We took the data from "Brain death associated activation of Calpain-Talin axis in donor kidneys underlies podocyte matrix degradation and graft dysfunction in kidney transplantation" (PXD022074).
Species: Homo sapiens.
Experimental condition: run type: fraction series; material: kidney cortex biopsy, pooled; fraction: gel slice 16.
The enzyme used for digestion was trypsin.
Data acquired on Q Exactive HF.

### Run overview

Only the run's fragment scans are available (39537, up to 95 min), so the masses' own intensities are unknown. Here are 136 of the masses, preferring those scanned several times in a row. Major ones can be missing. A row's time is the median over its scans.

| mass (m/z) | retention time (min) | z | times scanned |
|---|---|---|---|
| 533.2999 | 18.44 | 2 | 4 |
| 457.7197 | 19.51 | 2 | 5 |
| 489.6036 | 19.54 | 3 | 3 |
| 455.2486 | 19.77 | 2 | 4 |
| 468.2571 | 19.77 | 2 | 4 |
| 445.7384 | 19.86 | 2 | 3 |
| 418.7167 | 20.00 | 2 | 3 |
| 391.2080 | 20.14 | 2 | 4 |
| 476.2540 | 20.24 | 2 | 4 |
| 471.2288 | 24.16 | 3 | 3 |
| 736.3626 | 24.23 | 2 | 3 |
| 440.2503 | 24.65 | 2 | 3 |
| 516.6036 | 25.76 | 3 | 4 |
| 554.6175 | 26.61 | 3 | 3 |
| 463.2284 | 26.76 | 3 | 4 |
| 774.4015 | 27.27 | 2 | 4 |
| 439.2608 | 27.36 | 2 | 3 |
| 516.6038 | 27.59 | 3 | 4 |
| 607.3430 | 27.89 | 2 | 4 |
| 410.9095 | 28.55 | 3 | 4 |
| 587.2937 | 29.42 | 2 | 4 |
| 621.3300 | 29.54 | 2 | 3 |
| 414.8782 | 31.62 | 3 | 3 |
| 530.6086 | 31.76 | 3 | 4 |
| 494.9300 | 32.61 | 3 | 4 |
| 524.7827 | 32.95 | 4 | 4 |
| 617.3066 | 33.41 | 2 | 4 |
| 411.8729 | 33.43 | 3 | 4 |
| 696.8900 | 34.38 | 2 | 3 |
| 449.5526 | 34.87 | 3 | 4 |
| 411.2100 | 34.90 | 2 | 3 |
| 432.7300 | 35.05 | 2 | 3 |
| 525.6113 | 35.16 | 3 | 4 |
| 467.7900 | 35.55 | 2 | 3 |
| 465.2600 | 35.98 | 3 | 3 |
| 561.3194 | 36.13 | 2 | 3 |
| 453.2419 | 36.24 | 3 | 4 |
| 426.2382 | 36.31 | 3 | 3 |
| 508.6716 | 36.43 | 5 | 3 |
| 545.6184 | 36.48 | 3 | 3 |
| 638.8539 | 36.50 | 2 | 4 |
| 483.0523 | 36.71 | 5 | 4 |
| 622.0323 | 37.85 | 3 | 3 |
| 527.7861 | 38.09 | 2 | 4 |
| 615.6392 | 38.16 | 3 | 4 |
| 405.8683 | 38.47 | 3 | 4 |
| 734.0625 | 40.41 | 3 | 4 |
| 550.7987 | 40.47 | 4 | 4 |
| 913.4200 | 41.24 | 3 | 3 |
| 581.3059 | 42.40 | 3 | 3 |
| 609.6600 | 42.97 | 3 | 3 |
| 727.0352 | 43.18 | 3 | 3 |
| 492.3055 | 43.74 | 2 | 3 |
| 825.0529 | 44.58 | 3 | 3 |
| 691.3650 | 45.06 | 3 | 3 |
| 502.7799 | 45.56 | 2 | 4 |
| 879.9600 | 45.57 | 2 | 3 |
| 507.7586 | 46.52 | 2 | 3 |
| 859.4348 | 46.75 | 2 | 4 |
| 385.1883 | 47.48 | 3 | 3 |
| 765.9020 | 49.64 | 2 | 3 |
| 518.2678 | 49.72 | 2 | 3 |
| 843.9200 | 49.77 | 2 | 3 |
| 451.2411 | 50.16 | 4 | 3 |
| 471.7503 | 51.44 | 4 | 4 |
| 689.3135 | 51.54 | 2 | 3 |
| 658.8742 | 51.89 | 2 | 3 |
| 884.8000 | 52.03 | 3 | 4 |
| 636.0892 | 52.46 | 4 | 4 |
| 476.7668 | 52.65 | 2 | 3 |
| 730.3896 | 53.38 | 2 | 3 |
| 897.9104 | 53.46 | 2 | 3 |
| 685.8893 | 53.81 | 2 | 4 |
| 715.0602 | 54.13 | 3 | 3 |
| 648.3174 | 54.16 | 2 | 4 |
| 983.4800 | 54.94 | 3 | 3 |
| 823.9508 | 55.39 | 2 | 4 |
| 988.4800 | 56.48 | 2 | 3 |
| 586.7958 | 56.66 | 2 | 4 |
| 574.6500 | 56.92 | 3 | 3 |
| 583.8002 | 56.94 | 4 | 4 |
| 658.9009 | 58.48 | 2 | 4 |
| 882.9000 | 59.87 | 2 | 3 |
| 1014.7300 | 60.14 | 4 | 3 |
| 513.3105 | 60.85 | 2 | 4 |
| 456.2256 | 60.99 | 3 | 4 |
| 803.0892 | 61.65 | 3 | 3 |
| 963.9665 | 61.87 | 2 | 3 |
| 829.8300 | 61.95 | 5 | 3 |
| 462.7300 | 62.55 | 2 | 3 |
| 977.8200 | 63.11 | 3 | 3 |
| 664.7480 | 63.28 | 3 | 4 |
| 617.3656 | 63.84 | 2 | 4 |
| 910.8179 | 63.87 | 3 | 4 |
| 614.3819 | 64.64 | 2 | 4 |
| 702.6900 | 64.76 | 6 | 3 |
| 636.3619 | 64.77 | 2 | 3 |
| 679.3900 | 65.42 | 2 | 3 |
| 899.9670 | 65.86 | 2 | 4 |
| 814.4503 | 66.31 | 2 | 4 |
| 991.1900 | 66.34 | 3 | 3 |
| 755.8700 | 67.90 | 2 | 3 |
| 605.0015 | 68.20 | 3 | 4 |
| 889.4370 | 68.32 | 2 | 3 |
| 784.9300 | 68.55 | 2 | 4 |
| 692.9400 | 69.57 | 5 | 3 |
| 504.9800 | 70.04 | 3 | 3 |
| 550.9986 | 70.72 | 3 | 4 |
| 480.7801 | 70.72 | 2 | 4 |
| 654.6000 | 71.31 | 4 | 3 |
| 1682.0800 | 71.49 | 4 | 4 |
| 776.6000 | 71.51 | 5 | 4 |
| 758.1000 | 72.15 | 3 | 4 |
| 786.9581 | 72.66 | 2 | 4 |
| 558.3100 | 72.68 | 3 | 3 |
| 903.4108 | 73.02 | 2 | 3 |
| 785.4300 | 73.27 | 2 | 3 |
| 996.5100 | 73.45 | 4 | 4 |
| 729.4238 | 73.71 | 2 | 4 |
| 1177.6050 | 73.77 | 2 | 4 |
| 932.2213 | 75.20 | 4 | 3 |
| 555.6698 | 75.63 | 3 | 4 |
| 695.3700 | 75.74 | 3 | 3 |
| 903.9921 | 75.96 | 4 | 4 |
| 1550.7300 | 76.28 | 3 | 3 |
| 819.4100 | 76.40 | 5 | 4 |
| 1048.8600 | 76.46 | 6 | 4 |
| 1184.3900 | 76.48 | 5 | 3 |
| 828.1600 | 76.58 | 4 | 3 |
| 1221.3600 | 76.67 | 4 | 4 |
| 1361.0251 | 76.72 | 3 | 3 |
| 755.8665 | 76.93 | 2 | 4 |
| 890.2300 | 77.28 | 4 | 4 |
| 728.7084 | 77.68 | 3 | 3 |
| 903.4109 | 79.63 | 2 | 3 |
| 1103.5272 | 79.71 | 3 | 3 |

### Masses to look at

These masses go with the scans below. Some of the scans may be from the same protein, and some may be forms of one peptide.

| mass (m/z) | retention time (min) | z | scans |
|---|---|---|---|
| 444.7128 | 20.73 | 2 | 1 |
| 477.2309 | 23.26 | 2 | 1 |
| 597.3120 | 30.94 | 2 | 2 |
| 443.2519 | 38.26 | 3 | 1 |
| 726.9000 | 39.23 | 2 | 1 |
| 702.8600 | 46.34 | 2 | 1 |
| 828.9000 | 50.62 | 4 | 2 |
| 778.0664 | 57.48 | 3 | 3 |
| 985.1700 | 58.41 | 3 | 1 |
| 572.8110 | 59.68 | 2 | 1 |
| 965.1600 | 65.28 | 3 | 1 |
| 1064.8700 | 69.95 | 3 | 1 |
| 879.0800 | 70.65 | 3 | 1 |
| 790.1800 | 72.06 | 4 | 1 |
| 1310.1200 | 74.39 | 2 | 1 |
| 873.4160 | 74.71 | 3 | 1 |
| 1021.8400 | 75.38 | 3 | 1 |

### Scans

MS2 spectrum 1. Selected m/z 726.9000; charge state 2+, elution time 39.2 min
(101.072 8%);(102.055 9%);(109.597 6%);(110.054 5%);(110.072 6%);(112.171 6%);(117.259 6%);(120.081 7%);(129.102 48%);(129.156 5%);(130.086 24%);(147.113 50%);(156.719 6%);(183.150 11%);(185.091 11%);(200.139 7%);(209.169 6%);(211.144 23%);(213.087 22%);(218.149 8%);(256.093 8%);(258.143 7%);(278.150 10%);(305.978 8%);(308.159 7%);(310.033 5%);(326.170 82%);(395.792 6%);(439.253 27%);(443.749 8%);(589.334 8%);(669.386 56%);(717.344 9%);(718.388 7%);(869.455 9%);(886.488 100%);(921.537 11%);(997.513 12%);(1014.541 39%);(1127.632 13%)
What each peak is: 147.113 [y(1)], 278.150 [y(2)], 886.488 [y(8)], 443.749 [y(8)²⁺], 1014.541 [y(9)], 1127.632 [y(10)], 669.386 [y(12)²⁺], 213.087 [b(2)], 326.170 [b(3)], 439.253 [b(4)], 129.102 [y(1)-H2O], 130.086 [y(1)-NH3], 869.455 [y(8)-NH3], 997.513 [y(9)-NH3], 308.159 [b(3)-H2O], 185.091 [a(2)], 718.388 [p-NH3²⁺], 183.150 [internal PL-CO], 211.144 [internal PL], 101.072 [immonium Q]
Best candidate: DPLLQPGRGQIMK
Match probability: 99%

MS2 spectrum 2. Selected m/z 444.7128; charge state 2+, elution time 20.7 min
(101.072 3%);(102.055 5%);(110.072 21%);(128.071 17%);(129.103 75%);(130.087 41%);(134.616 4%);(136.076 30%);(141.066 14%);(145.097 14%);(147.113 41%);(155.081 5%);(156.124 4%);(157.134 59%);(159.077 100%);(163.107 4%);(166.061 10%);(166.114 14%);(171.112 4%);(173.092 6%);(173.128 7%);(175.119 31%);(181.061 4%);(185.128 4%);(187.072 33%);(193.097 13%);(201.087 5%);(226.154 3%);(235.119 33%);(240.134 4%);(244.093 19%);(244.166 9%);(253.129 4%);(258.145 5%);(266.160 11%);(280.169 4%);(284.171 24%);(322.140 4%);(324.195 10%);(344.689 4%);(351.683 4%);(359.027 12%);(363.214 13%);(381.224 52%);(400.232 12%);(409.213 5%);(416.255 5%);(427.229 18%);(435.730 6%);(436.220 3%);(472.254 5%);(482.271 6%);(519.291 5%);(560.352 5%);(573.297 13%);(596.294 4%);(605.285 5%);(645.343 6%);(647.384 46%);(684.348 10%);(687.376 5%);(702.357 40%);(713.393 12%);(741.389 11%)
What each peak is: 147.113 [y(1)], 284.171 [y(2)], 381.224 [y(3)], 482.271 [y(4)], 702.357 [y(6)], 351.683 [y(6)²⁺], 187.072 [b(2)], 244.093 [b(3)], 129.103 [y(1)-H2O], 130.087 [y(1)-NH3], 266.160 [y(2)-H2O], 363.214 [y(3)-H2O], 684.348 [y(6)-H2O], 159.077 [a(2)], 235.119 [internal PH], 322.140 [internal GYT], 110.072 [immonium H], 136.076 [immonium Y]
Best candidate: DAGYTPHK
Match probability: 99%
Likely co-fragmented peptide: SIRDTPAK [z=2] - 472.254 [b(4)], 573.297 [b(5)], 687.376 [y(6)], 741.389 [b(7)]

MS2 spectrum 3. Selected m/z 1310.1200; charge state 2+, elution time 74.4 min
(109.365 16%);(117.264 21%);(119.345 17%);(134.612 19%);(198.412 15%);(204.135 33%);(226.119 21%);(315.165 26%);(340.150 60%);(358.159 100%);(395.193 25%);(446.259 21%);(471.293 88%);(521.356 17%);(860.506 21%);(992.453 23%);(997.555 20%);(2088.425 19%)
What each peak is: 204.135 [y(2)], 446.259 [y(4)], 860.506 [y(8)], 997.555 [y(9)], 358.159 [b(3)], 315.165 [y(3)-H2O], 340.150 [b(3)-H2O]
Best candidate: ELDMFPDYGYGWFHTSLILEGK with an M+1 precursor
Match probability: 60%
Other possibilities: other (40%)

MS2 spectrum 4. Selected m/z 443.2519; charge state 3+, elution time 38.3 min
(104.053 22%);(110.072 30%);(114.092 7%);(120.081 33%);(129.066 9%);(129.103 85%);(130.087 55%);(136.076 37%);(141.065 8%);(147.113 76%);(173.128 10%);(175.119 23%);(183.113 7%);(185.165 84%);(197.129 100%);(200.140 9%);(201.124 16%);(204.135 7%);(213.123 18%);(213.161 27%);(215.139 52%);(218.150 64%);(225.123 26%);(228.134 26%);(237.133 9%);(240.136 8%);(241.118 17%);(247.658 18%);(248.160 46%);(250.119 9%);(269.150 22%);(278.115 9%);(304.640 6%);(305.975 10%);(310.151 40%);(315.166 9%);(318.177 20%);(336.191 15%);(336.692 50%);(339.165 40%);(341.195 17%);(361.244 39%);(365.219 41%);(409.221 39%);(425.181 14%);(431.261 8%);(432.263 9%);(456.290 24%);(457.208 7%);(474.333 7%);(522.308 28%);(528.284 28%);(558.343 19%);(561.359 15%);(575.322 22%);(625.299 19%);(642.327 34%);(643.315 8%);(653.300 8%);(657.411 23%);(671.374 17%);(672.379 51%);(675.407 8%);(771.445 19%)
What each peak is: 147.113 [y(1)], 248.160 [y(2)], 361.244 [y(3)], 474.333 [y(4)], 561.359 [y(5)], 675.407 [y(6)], 310.151 [b(3)], 409.221 [b(4)], 522.308 [b(5)], 129.103 [y(1)-H2O], 130.087 [y(1)-NH3], 315.166 [internal NSL], 104.053 [immonium M], 110.072 [immonium H]
Best candidate: ATHVIMNSLITK
Match probability: 99%

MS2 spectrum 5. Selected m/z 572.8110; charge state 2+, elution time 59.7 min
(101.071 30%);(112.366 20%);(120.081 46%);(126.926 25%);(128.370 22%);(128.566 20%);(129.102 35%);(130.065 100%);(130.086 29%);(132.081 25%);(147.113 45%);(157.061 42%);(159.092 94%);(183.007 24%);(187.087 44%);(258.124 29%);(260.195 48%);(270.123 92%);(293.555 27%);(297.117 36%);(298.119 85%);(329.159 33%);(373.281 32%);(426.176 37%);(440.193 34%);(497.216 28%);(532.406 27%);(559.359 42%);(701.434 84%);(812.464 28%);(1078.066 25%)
What each peak is: 147.113 [y(1)], 260.195 [y(2)], 373.281 [y(3)], 559.359 [y(4)], 701.434 [y(6)], 129.102 [y(1)-H2O], 130.086 [y(1)-NH3], 812.464 [y(7)-NH3], 298.119 [b(2)-H2O], 426.176 [b(3)-H2O], 497.216 [b(4)-H2O], 258.124 [internal AW], 329.159 [internal AAW], 101.071 [immonium Q], 159.092 [immonium W]
Best candidate: EWQAAWLLK
Match probability: 95%

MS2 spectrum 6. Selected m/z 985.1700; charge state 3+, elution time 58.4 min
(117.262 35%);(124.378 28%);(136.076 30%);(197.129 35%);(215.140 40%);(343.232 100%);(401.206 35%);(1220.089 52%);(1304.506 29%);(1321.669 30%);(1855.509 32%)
What each peak is: 343.232 [y(3)], 1321.669 [y(12)], 1220.089 [y(23)²⁺], 401.206 [b(4)], 215.140 [a(2)], 197.129 [internal PV], 136.076 [immonium Y]
Best candidate: EITGIGPSTTTETETIAKYEIMDGAPVK with an M+1 precursor
Match probability: 60%
Other possibilities: other (40%)

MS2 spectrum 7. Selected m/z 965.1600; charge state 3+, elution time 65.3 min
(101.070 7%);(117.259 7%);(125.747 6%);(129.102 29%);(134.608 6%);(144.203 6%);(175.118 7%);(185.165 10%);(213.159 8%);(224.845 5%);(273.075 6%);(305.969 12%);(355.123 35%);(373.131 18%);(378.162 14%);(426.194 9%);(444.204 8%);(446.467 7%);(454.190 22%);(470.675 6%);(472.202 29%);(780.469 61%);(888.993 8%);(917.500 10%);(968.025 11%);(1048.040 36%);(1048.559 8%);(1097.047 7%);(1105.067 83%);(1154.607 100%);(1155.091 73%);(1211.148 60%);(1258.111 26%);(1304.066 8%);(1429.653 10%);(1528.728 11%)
What each peak is: 175.118 [y(1)], 780.469 [y(7)], 888.993 [y(16)²⁺], 917.500 [y(17)²⁺], 968.025 [y(18)²⁺], 1048.040 [y(19)²⁺], 1105.067 [y(20)²⁺], 1154.607 [y(21)²⁺], 1211.148 [y(22)²⁺], 373.131 [b(4)], 472.202 [b(5)], 355.123 [b(4)-H2O], 454.190 [b(5)-H2O], 444.204 [a(5)], 185.165 [internal VI-CO], 213.159 [internal VI], 101.070 [immonium Q]
Best candidate: EGADVIVNC(+57.02)TGVWAGALQRDPLLQPGR with an M+1 precursor
Match probability: 90%

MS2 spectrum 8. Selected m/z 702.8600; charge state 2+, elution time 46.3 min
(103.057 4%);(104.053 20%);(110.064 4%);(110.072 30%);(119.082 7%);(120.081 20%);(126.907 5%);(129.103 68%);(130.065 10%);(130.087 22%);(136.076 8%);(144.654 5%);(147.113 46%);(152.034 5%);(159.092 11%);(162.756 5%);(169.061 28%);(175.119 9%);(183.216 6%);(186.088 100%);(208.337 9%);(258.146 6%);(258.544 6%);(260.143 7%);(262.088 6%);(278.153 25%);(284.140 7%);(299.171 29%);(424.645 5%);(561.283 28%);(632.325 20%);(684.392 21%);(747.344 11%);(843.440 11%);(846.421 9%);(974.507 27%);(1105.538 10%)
What each peak is: 147.113 [y(1)], 278.153 [y(2)], 561.283 [y(4)], 632.325 [y(5)], 747.344 [y(6)], 846.421 [y(7)], 974.507 [y(8)], 1105.538 [y(9)], 186.088 [b(2)], 299.171 [b(3)], 843.440 [b(8)], 129.103 [y(1)-H2O], 130.087 [y(1)-NH3], 260.143 [y(2)-H2O], 169.061 [b(2)-NH3], 284.140 [internal PW], 104.053 [immonium M], 159.092 [immonium W]
Best candidate: GQIMKVDAPWMK with an M+1 precursor
Match probability: 99%

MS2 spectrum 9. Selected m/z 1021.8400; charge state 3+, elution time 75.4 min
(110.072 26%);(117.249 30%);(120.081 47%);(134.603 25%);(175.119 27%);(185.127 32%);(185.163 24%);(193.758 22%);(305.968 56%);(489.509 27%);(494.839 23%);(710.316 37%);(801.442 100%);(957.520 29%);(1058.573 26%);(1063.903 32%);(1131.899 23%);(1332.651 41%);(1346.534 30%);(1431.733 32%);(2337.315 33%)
What each peak is: 175.119 [y(1)], 801.442 [y(7)], 957.520 [y(9)], 1058.573 [y(10)], 1332.651 [y(12)], 1431.733 [y(13)], 710.316 [b(13)²⁺], 185.127 [internal AL], 120.081 [immonium F]
Best candidate: VESFEEVAREGADVIVNC(+57.02)TGVWAGALQR with an M+1 precursor
Match probability: 90%

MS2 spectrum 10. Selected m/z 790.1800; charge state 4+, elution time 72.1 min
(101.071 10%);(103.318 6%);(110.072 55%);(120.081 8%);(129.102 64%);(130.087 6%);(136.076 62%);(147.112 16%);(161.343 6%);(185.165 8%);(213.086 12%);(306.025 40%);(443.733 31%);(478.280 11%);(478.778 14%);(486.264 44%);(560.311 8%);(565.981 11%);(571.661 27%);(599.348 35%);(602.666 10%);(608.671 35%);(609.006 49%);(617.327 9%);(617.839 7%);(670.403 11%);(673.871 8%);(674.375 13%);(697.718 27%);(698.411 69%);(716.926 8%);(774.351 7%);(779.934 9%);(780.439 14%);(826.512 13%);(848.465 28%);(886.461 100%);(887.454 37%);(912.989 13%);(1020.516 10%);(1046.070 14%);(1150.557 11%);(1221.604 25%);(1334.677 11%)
What each peak is: 147.112 [y(1)], 674.375 [y(6)], 886.461 [y(8)], 443.733 [y(8)²⁺], 1150.557 [y(10)], 1221.604 [y(11)], 1334.677 [y(12)], 1020.516 [y(18)²⁺], 486.264 [b(4)], 599.348 [b(5)], 698.411 [b(6)], 826.512 [b(7)], 478.280 [b(8)²⁺], 617.327 [b(10)²⁺], 673.871 [b(11)²⁺], 779.934 [b(13)²⁺], 848.465 [b(14)²⁺], 565.981 [b(14)³⁺], 608.671 [b(15)³⁺], 129.102 [y(1)-H2O], 130.087 [y(1)-NH3], 1046.070 [b(18)-H2O²⁺], 213.086 [internal PD], 101.071 [immonium Q], 110.072 [immonium H], 136.076 [immonium Y], 609.006 [b(15)³⁺ 13C], 780.439 [b(13)²⁺ 13C]
Best candidate: RLTDLVKEYDLIVHQLATYPDVNNSIK
Match probability: 99%

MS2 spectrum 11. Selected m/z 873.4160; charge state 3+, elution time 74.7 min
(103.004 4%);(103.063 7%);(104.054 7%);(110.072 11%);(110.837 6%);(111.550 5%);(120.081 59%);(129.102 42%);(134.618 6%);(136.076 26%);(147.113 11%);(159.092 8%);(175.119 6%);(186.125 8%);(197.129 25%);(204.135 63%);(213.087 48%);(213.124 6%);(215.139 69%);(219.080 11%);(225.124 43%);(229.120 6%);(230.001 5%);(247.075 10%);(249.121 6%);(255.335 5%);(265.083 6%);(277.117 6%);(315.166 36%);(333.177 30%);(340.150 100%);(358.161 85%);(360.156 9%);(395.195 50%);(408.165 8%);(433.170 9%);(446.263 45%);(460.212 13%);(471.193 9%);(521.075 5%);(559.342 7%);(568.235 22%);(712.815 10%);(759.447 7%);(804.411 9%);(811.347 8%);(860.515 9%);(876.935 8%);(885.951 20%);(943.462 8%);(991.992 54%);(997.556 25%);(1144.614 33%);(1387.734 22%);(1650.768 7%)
What each peak is: 147.113 [y(1)], 204.135 [y(2)], 333.177 [y(3)], 446.263 [y(4)], 559.342 [y(5)], 759.447 [y(7)], 860.515 [y(8)], 997.556 [y(9)], 1144.614 [y(10)], 1387.734 [y(12)], 804.411 [y(14)²⁺], 885.951 [y(15)²⁺], 943.462 [y(16)²⁺], 991.992 [y(17)²⁺], 358.161 [b(3)], 129.102 [y(1)-H2O], 186.125 [y(2)-H2O], 315.166 [y(3)-H2O], 876.935 [y(15)-H2O²⁺], 225.124 [b(2)-H2O], 340.150 [b(3)-H2O], 471.193 [b(4)-H2O], 215.139 [a(2)], 213.087 [internal PD], 219.080 [internal DM-CO], 229.120 [internal LD], 247.075 [internal DM], 360.156 [internal FPD], 433.170 [internal PDYG], 104.054 [immonium M], 110.072 [immonium H], 120.081 [immonium F], 136.076 [immonium Y], 159.092 [immonium W]
Best candidate: ELDMFPDYGYGWFHTSLILEGK
Match probability: 99%

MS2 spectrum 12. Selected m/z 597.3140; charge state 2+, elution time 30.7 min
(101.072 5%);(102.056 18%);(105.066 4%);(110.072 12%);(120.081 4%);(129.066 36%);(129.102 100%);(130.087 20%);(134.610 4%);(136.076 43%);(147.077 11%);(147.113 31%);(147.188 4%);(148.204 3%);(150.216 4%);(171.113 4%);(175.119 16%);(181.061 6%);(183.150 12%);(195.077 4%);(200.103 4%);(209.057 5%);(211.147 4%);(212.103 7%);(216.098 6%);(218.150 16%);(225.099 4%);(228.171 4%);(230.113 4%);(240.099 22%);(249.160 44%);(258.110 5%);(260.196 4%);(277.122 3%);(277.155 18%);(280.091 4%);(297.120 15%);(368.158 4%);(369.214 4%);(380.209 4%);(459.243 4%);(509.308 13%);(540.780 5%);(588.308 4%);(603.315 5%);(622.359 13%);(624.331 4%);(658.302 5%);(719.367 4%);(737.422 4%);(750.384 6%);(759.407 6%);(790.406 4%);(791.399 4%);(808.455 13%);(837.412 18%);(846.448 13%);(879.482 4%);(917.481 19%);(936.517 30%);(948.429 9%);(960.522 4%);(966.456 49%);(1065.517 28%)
What each peak is: 175.119 [y(1)], 603.315 [y(5)], 750.384 [y(6)], 837.412 [y(7)], 966.456 [y(8)], 1065.517 [y(9)], 228.171 [b(2)], 211.147 [b(2)-NH3], 588.308 [p-H2O²⁺], 102.056 [immonium E], 120.081 [immonium F]
Best candidate: KVESFEEVAR
Match probability: 99%

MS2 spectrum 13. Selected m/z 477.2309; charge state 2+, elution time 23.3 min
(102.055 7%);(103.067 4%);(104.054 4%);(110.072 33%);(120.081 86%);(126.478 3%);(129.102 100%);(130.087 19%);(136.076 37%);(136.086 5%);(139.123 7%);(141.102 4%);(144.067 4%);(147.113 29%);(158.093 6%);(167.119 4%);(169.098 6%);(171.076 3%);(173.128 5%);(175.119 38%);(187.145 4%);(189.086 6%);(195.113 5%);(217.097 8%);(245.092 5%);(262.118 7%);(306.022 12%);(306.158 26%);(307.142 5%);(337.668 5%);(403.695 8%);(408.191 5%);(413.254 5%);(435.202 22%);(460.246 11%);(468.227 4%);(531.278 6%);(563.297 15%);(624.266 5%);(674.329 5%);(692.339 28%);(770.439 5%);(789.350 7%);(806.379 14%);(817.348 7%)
What each peak is: 175.119 [y(1)], 306.158 [y(2)], 435.202 [y(3)], 563.297 [y(4)], 692.339 [y(5)], 806.379 [y(6)], 403.695 [y(6)²⁺], 262.118 [b(2)], 158.093 [y(1)-NH3], 674.329 [y(5)-H2O], 337.668 [y(5)-H2O²⁺], 789.350 [y(6)-NH3], 245.092 [b(2)-NH3], 468.227 [p-H2O²⁺], 102.055 [immonium E], 104.054 [immonium M], 120.081 [immonium F]
Best candidate: FNEKEMR
Match probability: 99%

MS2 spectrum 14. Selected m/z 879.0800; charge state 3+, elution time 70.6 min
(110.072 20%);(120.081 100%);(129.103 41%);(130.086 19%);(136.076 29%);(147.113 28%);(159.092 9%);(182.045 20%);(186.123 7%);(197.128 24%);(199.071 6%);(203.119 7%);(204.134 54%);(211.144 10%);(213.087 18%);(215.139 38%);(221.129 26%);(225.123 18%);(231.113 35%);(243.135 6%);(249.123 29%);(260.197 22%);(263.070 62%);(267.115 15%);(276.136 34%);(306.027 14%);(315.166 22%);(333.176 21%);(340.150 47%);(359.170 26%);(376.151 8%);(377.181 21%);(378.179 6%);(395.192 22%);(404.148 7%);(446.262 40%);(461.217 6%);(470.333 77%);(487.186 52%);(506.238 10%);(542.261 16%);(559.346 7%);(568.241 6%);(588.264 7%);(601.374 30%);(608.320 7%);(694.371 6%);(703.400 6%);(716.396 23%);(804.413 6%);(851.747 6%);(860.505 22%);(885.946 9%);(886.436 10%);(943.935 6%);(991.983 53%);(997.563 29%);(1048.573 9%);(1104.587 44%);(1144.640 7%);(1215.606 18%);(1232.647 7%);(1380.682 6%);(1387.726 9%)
What each peak is: 147.113 [y(1)], 204.134 [y(2)], 333.176 [y(3)], 446.262 [y(4)], 559.346 [y(5)], 860.505 [y(8)], 997.563 [y(9)], 1144.640 [y(10)], 1387.726 [y(12)], 694.371 [y(12)²⁺], 804.413 [y(14)²⁺], 885.946 [y(15)²⁺], 991.983 [y(17)²⁺], 243.135 [b(2)], 129.103 [y(1)-H2O], 130.086 [y(1)-NH3], 186.123 [y(2)-H2O], 315.166 [y(3)-H2O], 225.123 [b(2)-H2O], 340.150 [b(3)-H2O], 487.186 [b(4)-H2O], 588.264 [b(5)-CH4SO], 215.139 [a(2)], 213.087 [internal PD], 263.070 [internal DM(+15.99)], 376.151 [internal LDM(+15.99)], 110.072 [immonium H], 120.081 [immonium F], 136.076 [immonium Y], 159.092 [immonium W]
Best candidate: ELDM(+15.99)FPDYGYGWFHTSLILEGK with an M+1 precursor
Match probability: 99%

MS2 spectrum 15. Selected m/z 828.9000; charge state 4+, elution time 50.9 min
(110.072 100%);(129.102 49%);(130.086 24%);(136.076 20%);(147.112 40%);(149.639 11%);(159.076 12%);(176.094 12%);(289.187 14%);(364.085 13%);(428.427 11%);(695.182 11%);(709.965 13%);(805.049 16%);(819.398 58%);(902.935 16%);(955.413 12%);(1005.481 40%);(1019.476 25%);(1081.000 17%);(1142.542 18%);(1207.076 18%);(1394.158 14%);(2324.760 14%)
What each peak is: 147.112 [y(1)], 289.187 [y(3)], 819.398 [y(8)], 1005.481 [y(9)], 1142.542 [y(10)], 159.076 [b(2)], 129.102 [y(1)-H2O], 130.086 [y(1)-NH3], 1019.476 [b(10)-NH3], 110.072 [immonium H], 136.076 [immonium Y]
Best candidate: TGPSNTEVIHNYGHGGYGLTIHWGC(+57.02)ALEAAK with an M+2 precursor
Match probability: 45%
Other possibilities: TGPSNTEVIHN(+0.98)YGHGGYGLTIHWGC(+57.02)ALEAAK with an M+1 precursor (10%); TGPSN(+0.98)TEVIHNYGHGGYGLTIHWGC(+57.02)ALEAAK with an M+1 precursor (5%); other (40%)

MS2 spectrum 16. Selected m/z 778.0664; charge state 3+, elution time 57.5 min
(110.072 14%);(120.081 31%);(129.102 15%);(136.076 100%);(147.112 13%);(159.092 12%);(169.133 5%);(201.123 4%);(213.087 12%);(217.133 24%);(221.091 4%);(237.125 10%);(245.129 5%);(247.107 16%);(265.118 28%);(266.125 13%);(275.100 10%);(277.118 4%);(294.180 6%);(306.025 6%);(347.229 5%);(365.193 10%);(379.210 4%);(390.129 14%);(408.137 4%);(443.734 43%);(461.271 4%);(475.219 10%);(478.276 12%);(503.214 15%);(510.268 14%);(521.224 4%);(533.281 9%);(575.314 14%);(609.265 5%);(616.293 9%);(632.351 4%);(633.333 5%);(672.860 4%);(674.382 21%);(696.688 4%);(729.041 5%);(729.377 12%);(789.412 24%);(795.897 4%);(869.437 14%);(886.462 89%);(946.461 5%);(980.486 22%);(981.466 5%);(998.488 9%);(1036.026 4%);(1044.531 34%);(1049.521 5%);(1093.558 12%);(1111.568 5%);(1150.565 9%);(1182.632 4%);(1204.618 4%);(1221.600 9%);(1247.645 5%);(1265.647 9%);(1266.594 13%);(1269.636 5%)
Compared with scan 10, this peptide measures about 825.51 Da lighter. Shared peaks include scan 10's y(1), y(6), y(8), y(8)²⁺, y(10) and y(11).
What each peak is: 147.112 [y(1)], 347.229 [y(3)], 461.271 [y(4)], 575.314 [y(5)], 674.382 [y(6)], 789.412 [y(7)], 886.462 [y(8)], 443.734 [y(8)²⁺], 1049.521 [y(9)], 1150.565 [y(10)], 1221.600 [y(11)], 408.137 [b(3)], 521.224 [b(4)], 998.488 [b(8)], 1111.568 [b(9)], 1182.632 [b(10)], 1093.558 [b(19)²⁺], 129.102 [y(1)-H2O], 869.437 [y(8)-NH3], 275.100 [b(2)-H2O], 390.129 [b(3)-H2O], 503.214 [b(4)-H2O], 616.293 [b(5)-H2O], 980.486 [b(8)-H2O], 981.466 [b(8)-NH3], 1265.647 [b(11)-H2O], 633.333 [b(11)-H2O²⁺], 265.118 [a(2)], 201.123 [internal SI], 213.087 [internal PD], 266.125 [internal HQ], 365.193 [internal VHQ], 379.210 [internal HQL], 475.219 [internal YPDV], 478.276 [internal IVHQ], 110.072 [immonium H], 136.076 [immonium Y]
Best candidate: EYDLIVHQLATYPDVNNSIK
Match probability: 99%

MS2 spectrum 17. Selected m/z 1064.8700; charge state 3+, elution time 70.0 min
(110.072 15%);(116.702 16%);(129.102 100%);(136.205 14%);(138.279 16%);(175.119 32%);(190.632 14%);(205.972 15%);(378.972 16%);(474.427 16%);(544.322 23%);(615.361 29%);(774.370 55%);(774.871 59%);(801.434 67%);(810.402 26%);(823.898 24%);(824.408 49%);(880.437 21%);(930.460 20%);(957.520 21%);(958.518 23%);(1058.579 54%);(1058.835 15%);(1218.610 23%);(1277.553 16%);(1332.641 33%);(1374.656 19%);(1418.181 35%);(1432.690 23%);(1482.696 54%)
What each peak is: 175.119 [y(1)], 544.322 [y(5)], 615.361 [y(6)], 801.434 [y(7)], 957.520 [y(9)], 1058.579 [y(10)], 1218.610 [y(11)], 1332.641 [y(12)], 1432.690 [b(13)], 774.370 [b(14)²⁺], 823.898 [b(15)²⁺], 880.437 [b(16)²⁺], 930.460 [b(8)-H2O], 774.871 [b(14)²⁺ 13C], 958.518 [y(9) 13C]
Best candidate: KVESFEEVAREGADVIVNC(+57.02)TGVWAGALQR with an M+2 precursor
Match probability: 75%
Other possibilities: KVESFEEVAREGADVIVN(+0.98)C(+57.02)TGVWAGALQR with an M+1 precursor (15%)

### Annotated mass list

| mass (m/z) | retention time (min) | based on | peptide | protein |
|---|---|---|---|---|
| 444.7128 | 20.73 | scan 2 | DAGYTPHK | KIAA1191 |
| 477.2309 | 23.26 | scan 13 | FNEKEMR | AGPAT5 |
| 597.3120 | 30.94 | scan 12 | KVESFEEVAR | DAO |
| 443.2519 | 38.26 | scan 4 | ATHVIMNSLITK | KIAA1191 |
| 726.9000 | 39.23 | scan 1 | DPLLQPGRGQIMK | DAO |
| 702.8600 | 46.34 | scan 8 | GQIMKVDAPWMK with an M+1 precursor | DAO |
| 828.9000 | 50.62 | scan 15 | TGPSNTEVIHNYGHGGYGLTIHWGC(+57.02)ALEAAK with an M+2 precursor (only a guess) | DAO, if the peptide is right |
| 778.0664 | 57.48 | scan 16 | EYDLIVHQLATYPDVNNSIK | VPS26A |
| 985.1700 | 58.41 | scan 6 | EITGIGPSTTTETETIAKYEIMDGAPVK with an M+1 precursor (uncertain) | VPS26A, if the peptide is right |
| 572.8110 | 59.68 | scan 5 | EWQAAWLLK | DERA |
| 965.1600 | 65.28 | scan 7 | EGADVIVNC(+57.02)TGVWAGALQRDPLLQPGR with an M+1 precursor | DAO |
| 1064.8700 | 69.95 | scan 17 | KVESFEEVAREGADVIVNC(+57.02)TGVWAGALQR with an M+2 precursor (uncertain) | DAO |
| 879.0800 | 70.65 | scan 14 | ELDM(+15.99)FPDYGYGWFHTSLILEGK with an M+1 precursor | DAO |
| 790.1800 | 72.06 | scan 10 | RLTDLVKEYDLIVHQLATYPDVNNSIK | VPS26A |
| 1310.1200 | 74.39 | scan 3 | ELDMFPDYGYGWFHTSLILEGK with an M+1 precursor (uncertain) | DAO, if the peptide is right |
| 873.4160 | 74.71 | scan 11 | ELDMFPDYGYGWFHTSLILEGK | DAO |
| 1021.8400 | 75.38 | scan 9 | VESFEEVAREGADVIVNC(+57.02)TGVWAGALQR with an M+1 precursor | DAO |

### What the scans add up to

- Scans 1, 7, 8, 9, 11, 12, 14 and 17: 7 peptides of D-amino-acid oxidase (DAO, P14920). These scans cover residues 121-142 and 163-211 of its 347 residues. Scans 3 and 15 may belong here too.
- Scans 2 and 4: 2 peptides of Putative monooxygenase p33MONOX (KIAA1191, Q96A73). These scans cover residues 101-112 and 129-136 of its 305 residues.
- Scans 10 and 16: 2 peptides of Vacuolar protein sorting-associated protein 26A (VPS26A, O75436). These scans cover residues 139-165 of its 327 residues. Scan 6 may belong here too.